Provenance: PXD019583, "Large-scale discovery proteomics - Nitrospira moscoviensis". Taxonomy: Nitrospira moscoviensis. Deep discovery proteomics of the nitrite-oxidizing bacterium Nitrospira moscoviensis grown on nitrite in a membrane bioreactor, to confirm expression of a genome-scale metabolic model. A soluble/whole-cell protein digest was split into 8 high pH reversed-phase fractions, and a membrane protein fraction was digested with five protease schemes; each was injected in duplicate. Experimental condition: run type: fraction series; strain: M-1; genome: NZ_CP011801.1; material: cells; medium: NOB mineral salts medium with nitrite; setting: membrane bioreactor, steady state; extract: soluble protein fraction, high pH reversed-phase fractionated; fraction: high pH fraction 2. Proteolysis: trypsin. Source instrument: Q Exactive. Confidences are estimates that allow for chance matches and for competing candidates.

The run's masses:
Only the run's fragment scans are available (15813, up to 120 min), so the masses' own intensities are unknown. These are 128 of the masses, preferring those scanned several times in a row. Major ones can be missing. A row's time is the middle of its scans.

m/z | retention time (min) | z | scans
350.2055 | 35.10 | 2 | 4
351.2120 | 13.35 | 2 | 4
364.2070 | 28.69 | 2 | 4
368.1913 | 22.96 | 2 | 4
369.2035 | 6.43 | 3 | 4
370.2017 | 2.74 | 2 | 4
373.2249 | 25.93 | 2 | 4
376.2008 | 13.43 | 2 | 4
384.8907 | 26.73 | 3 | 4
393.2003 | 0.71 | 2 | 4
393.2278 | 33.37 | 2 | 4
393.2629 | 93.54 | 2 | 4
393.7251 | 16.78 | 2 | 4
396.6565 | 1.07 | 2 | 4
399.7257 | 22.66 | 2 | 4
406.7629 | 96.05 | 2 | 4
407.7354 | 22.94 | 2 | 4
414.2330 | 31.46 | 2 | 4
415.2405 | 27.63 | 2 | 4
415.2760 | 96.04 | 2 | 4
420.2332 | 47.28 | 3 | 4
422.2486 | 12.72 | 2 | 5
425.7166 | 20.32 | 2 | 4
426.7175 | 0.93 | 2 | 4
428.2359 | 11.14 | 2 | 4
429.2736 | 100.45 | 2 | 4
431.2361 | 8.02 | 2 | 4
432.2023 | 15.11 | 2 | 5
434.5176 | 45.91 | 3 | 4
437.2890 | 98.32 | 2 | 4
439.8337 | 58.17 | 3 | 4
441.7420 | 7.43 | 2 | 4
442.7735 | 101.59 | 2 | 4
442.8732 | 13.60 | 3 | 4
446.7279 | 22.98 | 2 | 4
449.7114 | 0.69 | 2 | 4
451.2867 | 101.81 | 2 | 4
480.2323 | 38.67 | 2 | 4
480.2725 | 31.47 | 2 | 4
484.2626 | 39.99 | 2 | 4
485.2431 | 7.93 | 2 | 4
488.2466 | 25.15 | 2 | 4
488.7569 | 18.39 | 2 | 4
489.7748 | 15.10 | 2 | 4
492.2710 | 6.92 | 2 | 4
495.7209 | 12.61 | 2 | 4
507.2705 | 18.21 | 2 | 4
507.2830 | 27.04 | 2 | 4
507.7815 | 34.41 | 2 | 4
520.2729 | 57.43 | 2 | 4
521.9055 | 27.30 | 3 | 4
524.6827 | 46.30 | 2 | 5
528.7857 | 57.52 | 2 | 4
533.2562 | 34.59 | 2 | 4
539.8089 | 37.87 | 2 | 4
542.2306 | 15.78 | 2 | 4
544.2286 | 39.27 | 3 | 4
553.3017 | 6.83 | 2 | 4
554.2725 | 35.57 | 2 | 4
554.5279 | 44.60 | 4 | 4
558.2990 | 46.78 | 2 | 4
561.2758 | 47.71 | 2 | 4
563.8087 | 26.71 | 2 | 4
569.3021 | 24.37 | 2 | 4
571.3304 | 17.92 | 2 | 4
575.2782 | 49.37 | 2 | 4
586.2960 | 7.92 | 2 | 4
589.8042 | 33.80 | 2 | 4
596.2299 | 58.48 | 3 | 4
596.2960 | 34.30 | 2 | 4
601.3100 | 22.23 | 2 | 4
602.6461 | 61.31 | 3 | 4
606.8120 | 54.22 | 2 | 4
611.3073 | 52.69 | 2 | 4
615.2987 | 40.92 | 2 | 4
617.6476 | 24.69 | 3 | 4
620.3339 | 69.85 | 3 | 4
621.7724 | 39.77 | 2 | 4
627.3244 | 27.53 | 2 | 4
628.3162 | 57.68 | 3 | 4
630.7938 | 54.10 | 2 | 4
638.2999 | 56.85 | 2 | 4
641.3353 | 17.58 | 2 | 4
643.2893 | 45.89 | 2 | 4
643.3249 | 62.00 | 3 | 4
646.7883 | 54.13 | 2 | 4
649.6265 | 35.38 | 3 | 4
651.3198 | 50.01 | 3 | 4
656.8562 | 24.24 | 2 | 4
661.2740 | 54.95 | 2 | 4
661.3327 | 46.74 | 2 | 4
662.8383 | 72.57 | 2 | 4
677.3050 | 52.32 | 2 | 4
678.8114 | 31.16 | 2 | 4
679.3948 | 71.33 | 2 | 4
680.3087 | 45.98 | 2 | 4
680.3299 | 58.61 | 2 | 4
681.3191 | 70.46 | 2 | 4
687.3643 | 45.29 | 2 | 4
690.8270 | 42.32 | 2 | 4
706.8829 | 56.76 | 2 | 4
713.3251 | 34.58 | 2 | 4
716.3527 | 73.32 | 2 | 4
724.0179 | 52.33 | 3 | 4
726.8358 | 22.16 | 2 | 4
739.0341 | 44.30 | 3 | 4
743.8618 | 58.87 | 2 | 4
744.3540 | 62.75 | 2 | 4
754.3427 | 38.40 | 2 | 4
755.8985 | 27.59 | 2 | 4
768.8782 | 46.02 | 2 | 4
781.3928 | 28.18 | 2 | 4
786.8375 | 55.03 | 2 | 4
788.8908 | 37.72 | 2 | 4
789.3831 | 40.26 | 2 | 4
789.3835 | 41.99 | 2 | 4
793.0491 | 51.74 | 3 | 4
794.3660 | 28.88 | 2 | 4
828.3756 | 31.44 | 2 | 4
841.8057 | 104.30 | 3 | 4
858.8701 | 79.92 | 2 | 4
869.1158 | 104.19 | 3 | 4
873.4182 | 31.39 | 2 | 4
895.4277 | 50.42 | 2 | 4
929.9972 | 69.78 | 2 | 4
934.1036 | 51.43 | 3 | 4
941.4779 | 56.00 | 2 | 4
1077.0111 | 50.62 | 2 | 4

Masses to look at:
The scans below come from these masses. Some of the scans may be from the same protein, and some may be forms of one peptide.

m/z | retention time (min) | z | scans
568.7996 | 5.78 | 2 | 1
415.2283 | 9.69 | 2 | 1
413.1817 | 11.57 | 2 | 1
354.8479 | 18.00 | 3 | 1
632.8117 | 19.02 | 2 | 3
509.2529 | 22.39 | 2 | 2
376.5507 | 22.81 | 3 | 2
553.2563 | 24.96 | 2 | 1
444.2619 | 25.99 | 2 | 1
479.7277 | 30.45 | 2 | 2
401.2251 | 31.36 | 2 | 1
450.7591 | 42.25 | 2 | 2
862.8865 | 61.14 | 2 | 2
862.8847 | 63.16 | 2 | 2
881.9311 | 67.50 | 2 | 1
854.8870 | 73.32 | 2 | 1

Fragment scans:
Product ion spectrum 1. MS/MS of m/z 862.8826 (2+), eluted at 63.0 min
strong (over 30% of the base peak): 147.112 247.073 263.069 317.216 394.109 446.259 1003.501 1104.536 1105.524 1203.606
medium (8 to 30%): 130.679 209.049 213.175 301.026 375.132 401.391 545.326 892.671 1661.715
Candidates, best first: {"GAMDM[Oxidation]VTDDEVVEGIK": 0.95}
From: Threonine synthase (thrC, A0A0K2GD70)
Ions assigned:
mz,ion
147.112,y1
247.073,internal MD
263.069,internal DM[Oxidation]
317.216,y3
375.132,b4
394.109,internal MDM[Oxidation]
446.259,y4
545.326,y5
1104.536,y10
1203.606,y11

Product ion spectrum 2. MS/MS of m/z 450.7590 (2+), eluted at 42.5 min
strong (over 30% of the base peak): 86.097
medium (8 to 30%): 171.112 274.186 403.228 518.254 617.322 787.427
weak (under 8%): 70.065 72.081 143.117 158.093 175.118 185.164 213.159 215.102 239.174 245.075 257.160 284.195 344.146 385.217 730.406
Candidates, best first: {"LGLVDEVR": 0.99}
From: Threonine synthase (thrC, A0A0K2GD70)
Ions assigned:
mz,ion
72.081,Imm-V
86.097,Imm-L/I
143.117,a2
158.093,y1-NH3
171.112,b2
175.118,y1
185.164,internal LV-CO
213.159,internal LV
215.102,internal VD
245.075,internal DE
257.160,y2-NH3
274.186,y2
284.195,b3
344.146,internal VDE
385.217,y3-H2O
403.228,y3
518.254,y4
617.322,y5
730.406,y6
787.427,y7

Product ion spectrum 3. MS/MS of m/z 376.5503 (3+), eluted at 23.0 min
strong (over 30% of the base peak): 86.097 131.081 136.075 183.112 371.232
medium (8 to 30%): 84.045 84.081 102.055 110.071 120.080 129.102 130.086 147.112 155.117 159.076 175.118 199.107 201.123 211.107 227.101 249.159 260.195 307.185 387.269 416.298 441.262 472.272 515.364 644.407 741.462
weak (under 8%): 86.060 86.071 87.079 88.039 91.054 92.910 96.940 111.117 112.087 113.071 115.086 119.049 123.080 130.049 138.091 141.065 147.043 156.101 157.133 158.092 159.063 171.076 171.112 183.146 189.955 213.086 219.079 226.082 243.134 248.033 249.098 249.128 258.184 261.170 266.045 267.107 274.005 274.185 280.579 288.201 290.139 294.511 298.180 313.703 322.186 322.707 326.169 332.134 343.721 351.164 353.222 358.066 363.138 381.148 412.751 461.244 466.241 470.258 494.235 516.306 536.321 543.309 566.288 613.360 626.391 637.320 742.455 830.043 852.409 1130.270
Candidates, best first: {"EVGTPEVLRK": 0.98}
From: Bifunctional uridylyltransferase/uridylyl-removing enzyme (glnD, A0A0K2GAR8)
Ions assigned:
mz,ion
84.045,Imm-E-H2O
84.081,Imm-K-NH3
86.097,Imm-L/I
102.055,a1
112.087,Imm-R-NH3
129.102,y1-H2O
130.086,y1-NH3
147.112,y1
201.123,a2
211.107,b2-H2O
258.184,y4(2+)
313.703,y5-H2O(2+)
322.707,y5(2+)
326.169,internal PEV
371.232,y6(2+)
412.751,y7-H2O(2+)
416.298,y3
441.262,y8-H2O(2+)
515.364,y4
626.391,y5-H2O
644.407,y5
741.462,y6

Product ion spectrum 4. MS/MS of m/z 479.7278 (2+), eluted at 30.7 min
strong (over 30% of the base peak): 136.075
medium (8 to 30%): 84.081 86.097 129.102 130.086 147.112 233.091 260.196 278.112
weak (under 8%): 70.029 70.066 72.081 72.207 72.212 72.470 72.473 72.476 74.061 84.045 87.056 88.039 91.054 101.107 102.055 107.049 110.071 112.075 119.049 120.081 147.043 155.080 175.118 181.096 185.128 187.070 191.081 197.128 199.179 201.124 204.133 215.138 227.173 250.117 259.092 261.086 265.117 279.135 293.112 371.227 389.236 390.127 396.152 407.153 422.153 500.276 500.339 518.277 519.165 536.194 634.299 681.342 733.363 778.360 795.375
Candidates, best first: {"YNYEEIK": 0.99}
From: Threonine synthase (thrC, A0A0K2GD70)
Ions assigned:
mz,ion
84.045,Imm-E-H2O
84.081,Imm-K-NH3
86.097,Imm-L/I
87.056,Imm-N
101.107,Imm-K
102.055,Imm-E
129.102,y1-H2O
130.086,y1-NH3
136.075,Imm-Y
147.112,y1
250.117,a2
259.092,internal EE
260.196,y2
261.086,b2-NH3
265.117,internal YE-CO
278.112,b2
293.112,internal YE
371.227,y3-H2O
389.236,y3
407.153,internal NYE
422.153,internal YEE
518.277,y4
536.194,internal NYEE
681.342,y5
778.360,y6-NH3

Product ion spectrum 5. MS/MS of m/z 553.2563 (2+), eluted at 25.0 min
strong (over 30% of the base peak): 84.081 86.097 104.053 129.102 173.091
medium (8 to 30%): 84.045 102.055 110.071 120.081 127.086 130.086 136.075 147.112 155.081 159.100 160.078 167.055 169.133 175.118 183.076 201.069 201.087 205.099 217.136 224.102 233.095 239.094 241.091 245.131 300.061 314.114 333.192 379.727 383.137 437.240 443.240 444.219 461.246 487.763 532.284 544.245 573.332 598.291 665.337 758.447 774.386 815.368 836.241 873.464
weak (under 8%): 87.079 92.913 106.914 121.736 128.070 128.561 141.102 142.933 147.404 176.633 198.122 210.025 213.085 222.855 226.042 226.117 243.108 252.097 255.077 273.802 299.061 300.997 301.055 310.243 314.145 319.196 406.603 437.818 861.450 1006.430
Candidates, best first: {"EAMNQAQWK": 0.99}
From: Fe2OG dioxygenase domain-containing protein (NITMOv2_3669, A0A0K2GGJ4)
Ions assigned:
mz,ion
84.045,Imm-E-H2O
84.081,Imm-K-NH3
102.055,a1
104.053,Imm-M
129.102,y1-H2O
130.086,y1-NH3
147.112,y1
173.091,a2
183.076,b2-H2O
201.087,b2
314.114,b3-H2O
314.145,internal NQA
333.192,y2
443.240,y3-H2O
444.219,y3-NH3
461.246,y3
532.284,y4
544.245,precursor-H2O(2+)
774.386,y6

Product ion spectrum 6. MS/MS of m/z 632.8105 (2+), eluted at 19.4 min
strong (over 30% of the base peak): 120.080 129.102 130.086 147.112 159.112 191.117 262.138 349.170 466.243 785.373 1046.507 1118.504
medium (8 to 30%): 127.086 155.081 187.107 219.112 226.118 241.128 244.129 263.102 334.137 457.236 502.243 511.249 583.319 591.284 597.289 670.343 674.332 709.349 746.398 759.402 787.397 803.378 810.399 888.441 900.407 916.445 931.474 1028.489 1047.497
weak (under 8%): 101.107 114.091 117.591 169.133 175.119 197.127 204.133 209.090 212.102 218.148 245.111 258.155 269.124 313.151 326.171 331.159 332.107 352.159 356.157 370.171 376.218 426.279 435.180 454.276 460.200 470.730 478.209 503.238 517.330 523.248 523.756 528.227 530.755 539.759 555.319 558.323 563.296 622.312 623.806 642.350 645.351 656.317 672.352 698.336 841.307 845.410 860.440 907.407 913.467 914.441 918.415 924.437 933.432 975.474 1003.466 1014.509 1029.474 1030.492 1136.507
Candidates, best first: {"AFDTRPVESDK": 0.99}
From: Nitroreductase (NITMOv2_0027, A0A0K2G684)
Ions assigned:
mz,ion
101.107,Imm-K
120.080,Imm-F
129.102,y1-H2O
130.086,y1-NH3
147.112,y1
169.133,internal PV-CO
191.117,a2
197.127,internal PV
219.112,b2
244.129,y2-H2O
245.111,y2-NH3
258.155,internal TR
262.138,y2
263.102,internal FD
326.171,internal PVE
331.159,y3-H2O
332.107,internal ESD
334.137,b3
349.170,y3
435.180,b4
454.276,internal TRPV
457.236,y8-H2O(2+)
460.200,y4-H2O
466.243,y8(2+)
478.209,y4
502.243,b9(2+)
523.756,y9(2+)
528.227,internal PVESD
591.284,b5
597.289,y10(2+)
623.806,precursor-H2O(2+)
656.317,y6-H2O
674.332,y6
787.397,b7
913.467,y8-H2O
914.441,y8-NH3
916.445,b8
931.474,y8
1003.466,b9
1028.489,y9-H2O
1029.474,y9-NH3
1046.507,y9
1118.504,b10
Another precursor seems to contribute: SVGPNTSVM[Oxidation]SAAK (2+), giving b2 187.107, y2 218.148, y4 376.218, y5 523.248, y7 709.349, y8 810.399, y9 924.437

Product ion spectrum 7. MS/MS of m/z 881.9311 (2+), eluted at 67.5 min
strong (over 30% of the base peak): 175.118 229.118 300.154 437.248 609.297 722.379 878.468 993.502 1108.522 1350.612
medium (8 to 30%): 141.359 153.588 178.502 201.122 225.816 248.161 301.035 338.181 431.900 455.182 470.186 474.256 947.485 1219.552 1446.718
Candidates, best first: {"VEALNQDN[Deamidated]GVLGDVYR": 0.99}
From: Bifunctional uridylyltransferase/uridylyl-removing enzyme (glnD, A0A0K2GAR8)
Ions assigned:
mz,ion
175.118,y1
201.122,a2
229.118,b2
300.154,b3
338.181,y2
437.248,y3
609.297,y5
722.379,y6
878.468,y8
993.502,y9
1108.522,y10
1219.552,y11-NH3
1350.612,y12

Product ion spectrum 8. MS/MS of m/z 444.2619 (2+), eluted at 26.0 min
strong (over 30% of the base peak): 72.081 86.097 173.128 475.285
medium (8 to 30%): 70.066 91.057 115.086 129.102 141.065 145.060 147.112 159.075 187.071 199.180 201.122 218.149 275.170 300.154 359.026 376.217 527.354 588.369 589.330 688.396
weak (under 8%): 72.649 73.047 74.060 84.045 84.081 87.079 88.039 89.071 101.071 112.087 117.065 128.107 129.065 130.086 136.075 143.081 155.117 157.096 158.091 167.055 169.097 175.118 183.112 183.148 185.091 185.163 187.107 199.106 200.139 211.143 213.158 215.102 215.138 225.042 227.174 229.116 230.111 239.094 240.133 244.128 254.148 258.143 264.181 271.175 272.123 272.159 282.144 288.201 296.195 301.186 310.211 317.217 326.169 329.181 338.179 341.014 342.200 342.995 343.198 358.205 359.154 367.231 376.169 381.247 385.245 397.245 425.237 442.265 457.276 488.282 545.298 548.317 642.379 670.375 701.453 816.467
Candidates, best first: {"ADLIVTGAK": 0.99}
From: Putative Universal stress protein UspA (NITMOv2_3819, A0A0K2GH77)
Ions assigned:
mz,ion
72.081,Imm-V
74.060,Imm-T
84.081,Imm-K-NH3
86.097,Imm-L/I
88.039,Imm-D
101.071,internal GA-CO
129.065,internal GA
129.102,y1-H2O
130.086,y1-NH3
147.112,y1
159.075,a2
185.163,internal IV-CO
187.071,b2
199.180,internal LI-CO
200.139,y2-H2O
201.122,y2-NH3
213.158,internal IV
218.149,y2
227.174,internal LI
229.116,internal DL
230.111,internal TGA
258.143,y3-NH3
272.159,a3
275.170,y3
282.144,b3-H2O
300.154,b3
329.181,internal VTGA
342.200,internal DLI
358.205,y4-H2O
376.217,y4
457.276,y5-H2O
475.285,y5
588.369,y6
670.375,b7
701.453,y7
Another precursor seems to contribute: SGVDPLVAK (2+), giving b2 145.060, b3 244.128, y3 317.217, b4 359.154, y5 527.354, y6 642.379

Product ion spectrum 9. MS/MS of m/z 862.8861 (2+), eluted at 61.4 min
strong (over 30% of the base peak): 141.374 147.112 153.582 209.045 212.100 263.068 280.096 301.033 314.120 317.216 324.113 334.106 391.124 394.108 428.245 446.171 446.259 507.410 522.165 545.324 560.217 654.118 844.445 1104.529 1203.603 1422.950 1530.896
The same precursor as scan 1, but 2 min earlier. A modification may sit on another residue here, which would move the fragments between the two sites. Recurring here: that scan's y1, y3, y4, y5, y10 and y11.
Candidates, best first: {"GAM[Oxidation]DMVTDDEVVEGIK": 0.80, "GAMDM[Oxidation]VTDDEVVEGIK": 0.05}
From: Threonine synthase (thrC, A0A0K2GD70)
Ions assigned for the first candidate:
mz,ion
147.112,y1
212.100,b3-CH4SO
263.068,internal M[Oxidation]D
317.216,y3
334.106,internal AM[Oxidation]D
391.124,b4
394.108,internal M[Oxidation]DM
428.245,y4-H2O
446.259,y4
522.165,b5
545.324,y5
1104.529,y10
1203.603,y11

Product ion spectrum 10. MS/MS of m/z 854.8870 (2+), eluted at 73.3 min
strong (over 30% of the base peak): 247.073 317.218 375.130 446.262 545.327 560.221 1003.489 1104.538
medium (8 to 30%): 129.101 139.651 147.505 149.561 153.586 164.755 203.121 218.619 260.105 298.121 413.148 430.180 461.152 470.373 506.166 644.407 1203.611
Compared with scan 1, the neutral mass is about 15.99 Da lighter. Recurring here: scan 1's b4, y3, y4, y5, y10 and y11.
Candidates, best first: {"GAMDMVTDDEVVEGIK": 0.99}
From: Threonine synthase (thrC, A0A0K2GD70)
Ions assigned:
mz,ion
129.101,y1-H2O
247.073,internal MD
260.105,b3
317.218,y3
375.130,b4
446.262,y4
461.152,internal TDDE
506.166,b5
545.327,y5
644.407,y6
1003.489,y9
1104.538,y10
1203.611,y11

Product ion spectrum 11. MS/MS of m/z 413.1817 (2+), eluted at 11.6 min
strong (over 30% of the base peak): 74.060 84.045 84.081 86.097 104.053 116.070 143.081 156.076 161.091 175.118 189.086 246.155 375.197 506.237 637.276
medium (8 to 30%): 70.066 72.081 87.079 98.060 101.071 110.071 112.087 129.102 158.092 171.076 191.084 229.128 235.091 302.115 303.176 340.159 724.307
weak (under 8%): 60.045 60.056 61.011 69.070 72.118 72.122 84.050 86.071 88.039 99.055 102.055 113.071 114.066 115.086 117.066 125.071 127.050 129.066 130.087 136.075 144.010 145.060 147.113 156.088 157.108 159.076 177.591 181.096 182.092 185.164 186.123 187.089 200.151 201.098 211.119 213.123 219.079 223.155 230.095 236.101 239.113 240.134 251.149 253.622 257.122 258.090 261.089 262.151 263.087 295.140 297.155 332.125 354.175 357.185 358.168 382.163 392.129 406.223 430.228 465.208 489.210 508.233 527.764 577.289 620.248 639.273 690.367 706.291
Candidates, best first: {"TSMMEAR": 0.99}
From: Bifunctional uridylyltransferase/uridylyl-removing enzyme (glnD, A0A0K2GAR8)
Ions assigned:
mz,ion
60.045,Imm-S
74.060,a1
84.045,Imm-E-H2O
102.055,Imm-E
104.053,Imm-M
112.087,Imm-R-NH3
157.108,y1-H2O
158.092,y1-NH3
161.091,a2
171.076,b2-H2O
175.118,y1
189.086,b2
191.084,internal SM-CO
219.079,internal SM
229.128,y2-NH3
235.091,internal MM-CO
246.155,y2
253.622,y4(2+)
261.089,internal ME
263.087,internal MM
302.115,b3-H2O
332.125,internal MEA
357.185,y3-H2O
358.168,y3-NH3
375.197,y3
392.129,internal MME
489.210,y4-NH3
506.237,y4
620.248,y5-NH3
637.276,y5
706.291,y6-H2O
724.307,y6

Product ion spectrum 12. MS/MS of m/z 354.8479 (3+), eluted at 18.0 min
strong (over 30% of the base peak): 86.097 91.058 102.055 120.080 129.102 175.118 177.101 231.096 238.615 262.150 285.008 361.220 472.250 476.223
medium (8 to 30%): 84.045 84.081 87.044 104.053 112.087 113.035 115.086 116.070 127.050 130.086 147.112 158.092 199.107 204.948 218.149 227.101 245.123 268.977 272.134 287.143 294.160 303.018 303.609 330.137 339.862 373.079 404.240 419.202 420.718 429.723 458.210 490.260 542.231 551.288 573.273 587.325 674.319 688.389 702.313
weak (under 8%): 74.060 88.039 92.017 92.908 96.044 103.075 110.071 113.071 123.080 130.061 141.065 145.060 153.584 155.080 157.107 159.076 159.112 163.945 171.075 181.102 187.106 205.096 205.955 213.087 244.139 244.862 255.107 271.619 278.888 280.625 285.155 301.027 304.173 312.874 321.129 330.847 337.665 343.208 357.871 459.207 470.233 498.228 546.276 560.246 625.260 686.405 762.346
Candidates, best first: {"GFRDPEVSR": 0.99}
From: Bifunctional uridylyltransferase/uridylyl-removing enzyme (glnD, A0A0K2GAR8)
Ions assigned:
mz,ion
84.045,Imm-E-H2O
88.039,Imm-D
102.055,Imm-E
112.087,Imm-R-NH3
120.080,Imm-F
157.107,y1-H2O
158.092,y1-NH3
159.112,internal VS-CO
175.118,y1
177.101,a2
181.102,b3(2+)
187.106,internal VS
199.107,internal PE-CO
205.096,b2
213.087,internal DP
227.101,internal PE
238.615,b4(2+)
244.139,y2-H2O
245.123,y2-NH3
262.150,y2
272.134,internal RD
285.155,y5-H2O(2+)
287.143,b5(2+)
294.160,y5(2+)
304.173,internal FR
343.208,y3-H2O
361.220,y3
419.202,internal FRD
420.718,y7-H2O(2+)
429.723,y7(2+)
458.210,b4-H2O
472.250,y4-H2O
476.223,b4
490.260,y4
498.228,internal RDPE
573.273,b5
674.319,a6
702.313,b6

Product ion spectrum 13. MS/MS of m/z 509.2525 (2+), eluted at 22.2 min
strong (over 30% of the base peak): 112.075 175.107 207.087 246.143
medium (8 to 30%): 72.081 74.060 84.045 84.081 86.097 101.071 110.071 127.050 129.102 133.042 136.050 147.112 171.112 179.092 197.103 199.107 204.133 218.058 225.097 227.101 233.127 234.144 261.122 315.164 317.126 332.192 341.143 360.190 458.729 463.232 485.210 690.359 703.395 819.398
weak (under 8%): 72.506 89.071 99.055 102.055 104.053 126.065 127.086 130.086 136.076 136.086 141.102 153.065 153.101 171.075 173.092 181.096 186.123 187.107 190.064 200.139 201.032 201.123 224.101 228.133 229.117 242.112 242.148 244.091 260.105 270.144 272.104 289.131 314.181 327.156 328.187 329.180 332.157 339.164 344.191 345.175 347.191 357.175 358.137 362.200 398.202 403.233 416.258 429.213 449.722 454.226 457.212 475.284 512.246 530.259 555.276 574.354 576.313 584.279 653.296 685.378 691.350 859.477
Candidates, best first: {"TPENIMQGK": 0.99}
From: Putative Cytochrome c (NITMOv2_0739, A0A0K2G8B3)
Ions assigned:
mz,ion
74.060,a1
84.045,Imm-E-H2O
84.081,Imm-K-NH3
86.097,Imm-L/I
101.071,Imm-Q
102.055,Imm-E
104.053,Imm-M
129.102,y1-H2O
130.086,y1-NH3
147.112,y1
171.112,a2
181.096,b2-H2O
186.123,y2-H2O
187.107,y2-NH3
199.107,b2
204.133,y2
314.181,y3-H2O
315.164,y3-NH3
332.192,y3
449.722,y8-H2O(2+)
458.729,y8(2+)
463.232,y4
555.276,b5
576.313,y5
690.359,y6
819.398,y7

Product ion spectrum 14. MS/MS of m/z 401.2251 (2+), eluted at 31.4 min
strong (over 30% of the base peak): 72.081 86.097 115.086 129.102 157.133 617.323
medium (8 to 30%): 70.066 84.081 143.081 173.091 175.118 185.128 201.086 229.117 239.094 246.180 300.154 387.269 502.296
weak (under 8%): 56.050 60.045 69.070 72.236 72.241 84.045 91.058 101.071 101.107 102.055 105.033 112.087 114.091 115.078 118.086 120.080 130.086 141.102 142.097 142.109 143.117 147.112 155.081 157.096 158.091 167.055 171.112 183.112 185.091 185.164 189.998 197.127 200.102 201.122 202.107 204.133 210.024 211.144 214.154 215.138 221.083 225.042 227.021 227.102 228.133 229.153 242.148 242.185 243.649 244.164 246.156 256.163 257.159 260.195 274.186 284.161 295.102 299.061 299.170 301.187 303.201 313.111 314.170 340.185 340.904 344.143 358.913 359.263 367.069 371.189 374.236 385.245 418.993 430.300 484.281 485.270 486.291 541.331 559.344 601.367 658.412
Candidates, best first: {"AIDDIVR": 0.95}
From: Transcription-repair-coupling factor (mfd, A0A0K2GJ73)
Ions assigned:
mz,ion
72.081,Imm-V
86.097,Imm-L/I
112.087,Imm-R-NH3
157.133,a2
158.091,y1-NH3
175.118,y1
185.128,b2
201.122,internal ID-CO
229.117,internal ID
257.159,y2-NH3
274.186,y2
300.154,b3
344.143,internal IDD
387.269,y3
484.281,y4-H2O
485.270,y4-NH3
502.296,y4
617.323,y5
Another precursor seems to contribute: AAVEALKV (2+), giving y1 118.086, b2 143.081, b3 242.148, y2 246.180, y3 359.263, b4 371.189, y4 430.300, y5 559.344, y6 658.412

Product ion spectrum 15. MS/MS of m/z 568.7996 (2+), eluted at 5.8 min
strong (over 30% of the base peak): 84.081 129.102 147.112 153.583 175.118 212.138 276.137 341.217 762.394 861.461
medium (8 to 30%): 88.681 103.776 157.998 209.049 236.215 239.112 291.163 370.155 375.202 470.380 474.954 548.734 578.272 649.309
Candidates, best first: {"M[Oxidation]KVLAATDGSK": 0.99}
From: Putative Universal stress protein UspA (NITMOv2_3819, A0A0K2GH77)
Ions assigned:
mz,ion
84.081,Imm-K-NH3
129.102,y1-H2O
147.112,y1
212.138,b2-CH4SO
276.137,b2
291.163,y3
375.202,b3
578.272,y6
649.309,y7
762.394,y8
861.461,y9

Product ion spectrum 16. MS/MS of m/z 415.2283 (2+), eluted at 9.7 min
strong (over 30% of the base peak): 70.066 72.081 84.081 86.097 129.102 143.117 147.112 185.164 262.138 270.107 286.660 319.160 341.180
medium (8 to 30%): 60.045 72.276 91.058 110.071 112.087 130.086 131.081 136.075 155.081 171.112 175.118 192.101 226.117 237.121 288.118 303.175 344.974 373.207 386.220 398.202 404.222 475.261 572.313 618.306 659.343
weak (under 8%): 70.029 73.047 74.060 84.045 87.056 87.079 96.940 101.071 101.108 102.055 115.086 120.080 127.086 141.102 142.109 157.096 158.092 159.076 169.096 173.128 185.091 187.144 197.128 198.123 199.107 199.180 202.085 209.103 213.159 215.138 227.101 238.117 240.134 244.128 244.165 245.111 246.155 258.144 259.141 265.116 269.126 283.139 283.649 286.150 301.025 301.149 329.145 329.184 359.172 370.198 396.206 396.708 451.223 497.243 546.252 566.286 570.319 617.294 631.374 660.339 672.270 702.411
Candidates, best first: {"GLSPAQTR": 0.98}
From: Esterase TesA (tesA, A0A0K2G755)
Ions assigned:
mz,ion
60.045,Imm-S
70.066,Imm-P
74.060,Imm-T
84.045,Imm-Q-NH3
86.097,Imm-L/I
101.071,Imm-Q
112.087,Imm-R-NH3
143.117,a2
158.092,y1-NH3
171.112,b2
175.118,y1
240.134,b3-H2O
258.144,b3
259.141,y2-NH3
283.139,internal AQT-H2O
286.660,y5(2+)
301.149,internal AQT
398.202,internal PAQT
404.222,y3
475.261,y4
572.313,y5
659.343,y6

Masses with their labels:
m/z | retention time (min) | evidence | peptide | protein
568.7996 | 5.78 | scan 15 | M[Oxidation]KVLAATDGSK | Putative Universal stress protein UspA (A0A0K2GH77)
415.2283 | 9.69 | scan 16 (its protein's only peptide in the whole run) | GLSPAQTR | tesA (rests on one peptide)
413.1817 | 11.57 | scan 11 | TSMMEAR | glnD
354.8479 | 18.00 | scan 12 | GFRDPEVSR | glnD
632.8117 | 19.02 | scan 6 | AFDTRPVESDK | Nitroreductase (A0A0K2G684)
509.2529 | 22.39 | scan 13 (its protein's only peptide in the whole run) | TPENIMQGK | Putative Cytochrome c (A0A0K2G8B3) (rests on one peptide)
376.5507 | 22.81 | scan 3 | EVGTPEVLRK | glnD
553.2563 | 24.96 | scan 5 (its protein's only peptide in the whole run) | EAMNQAQWK | Fe2OG dioxygenase domain-containing protein (A0A0K2GGJ4) (rests on one peptide)
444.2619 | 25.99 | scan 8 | ADLIVTGAK | Putative Universal stress protein UspA (A0A0K2GH77)
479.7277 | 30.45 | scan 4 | YNYEEIK | thrC
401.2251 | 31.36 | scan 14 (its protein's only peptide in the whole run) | AIDDIVR | mfd (rests on one peptide)
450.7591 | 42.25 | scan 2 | LGLVDEVR | thrC
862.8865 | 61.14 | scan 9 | GAM[Oxidation]DMVTDDEVVEGIK (site uncertain) | thrC
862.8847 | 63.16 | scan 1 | GAMDM[Oxidation]VTDDEVVEGIK | thrC
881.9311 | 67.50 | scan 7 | VEALNQDN[Deamidated]GVLGDVYR | glnD
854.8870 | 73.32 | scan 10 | GAMDMVTDDEVVEGIK | thrC

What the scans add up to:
- Scans 1, 2, 4, 9 and 10: 3 peptides of Threonine synthase (thrC, A0A0K2GD70). These scans cover residues 35-41, 255-262 and 319-334 of its 416 residues.
- Scans 3, 7, 11 and 12: 4 peptides of Bifunctional uridylyltransferase/uridylyl-removing enzyme (glnD, A0A0K2GAR8). These scans cover residues 149-155, 404-412, 471-486 and 567-576 of its 891 residues.
- Scans 8 and 15: 2 peptides of Putative Universal stress protein UspA (NITMOv2_3819, A0A0K2GH77). These scans cover residues 1-11 and 248-256 of its 285 residues.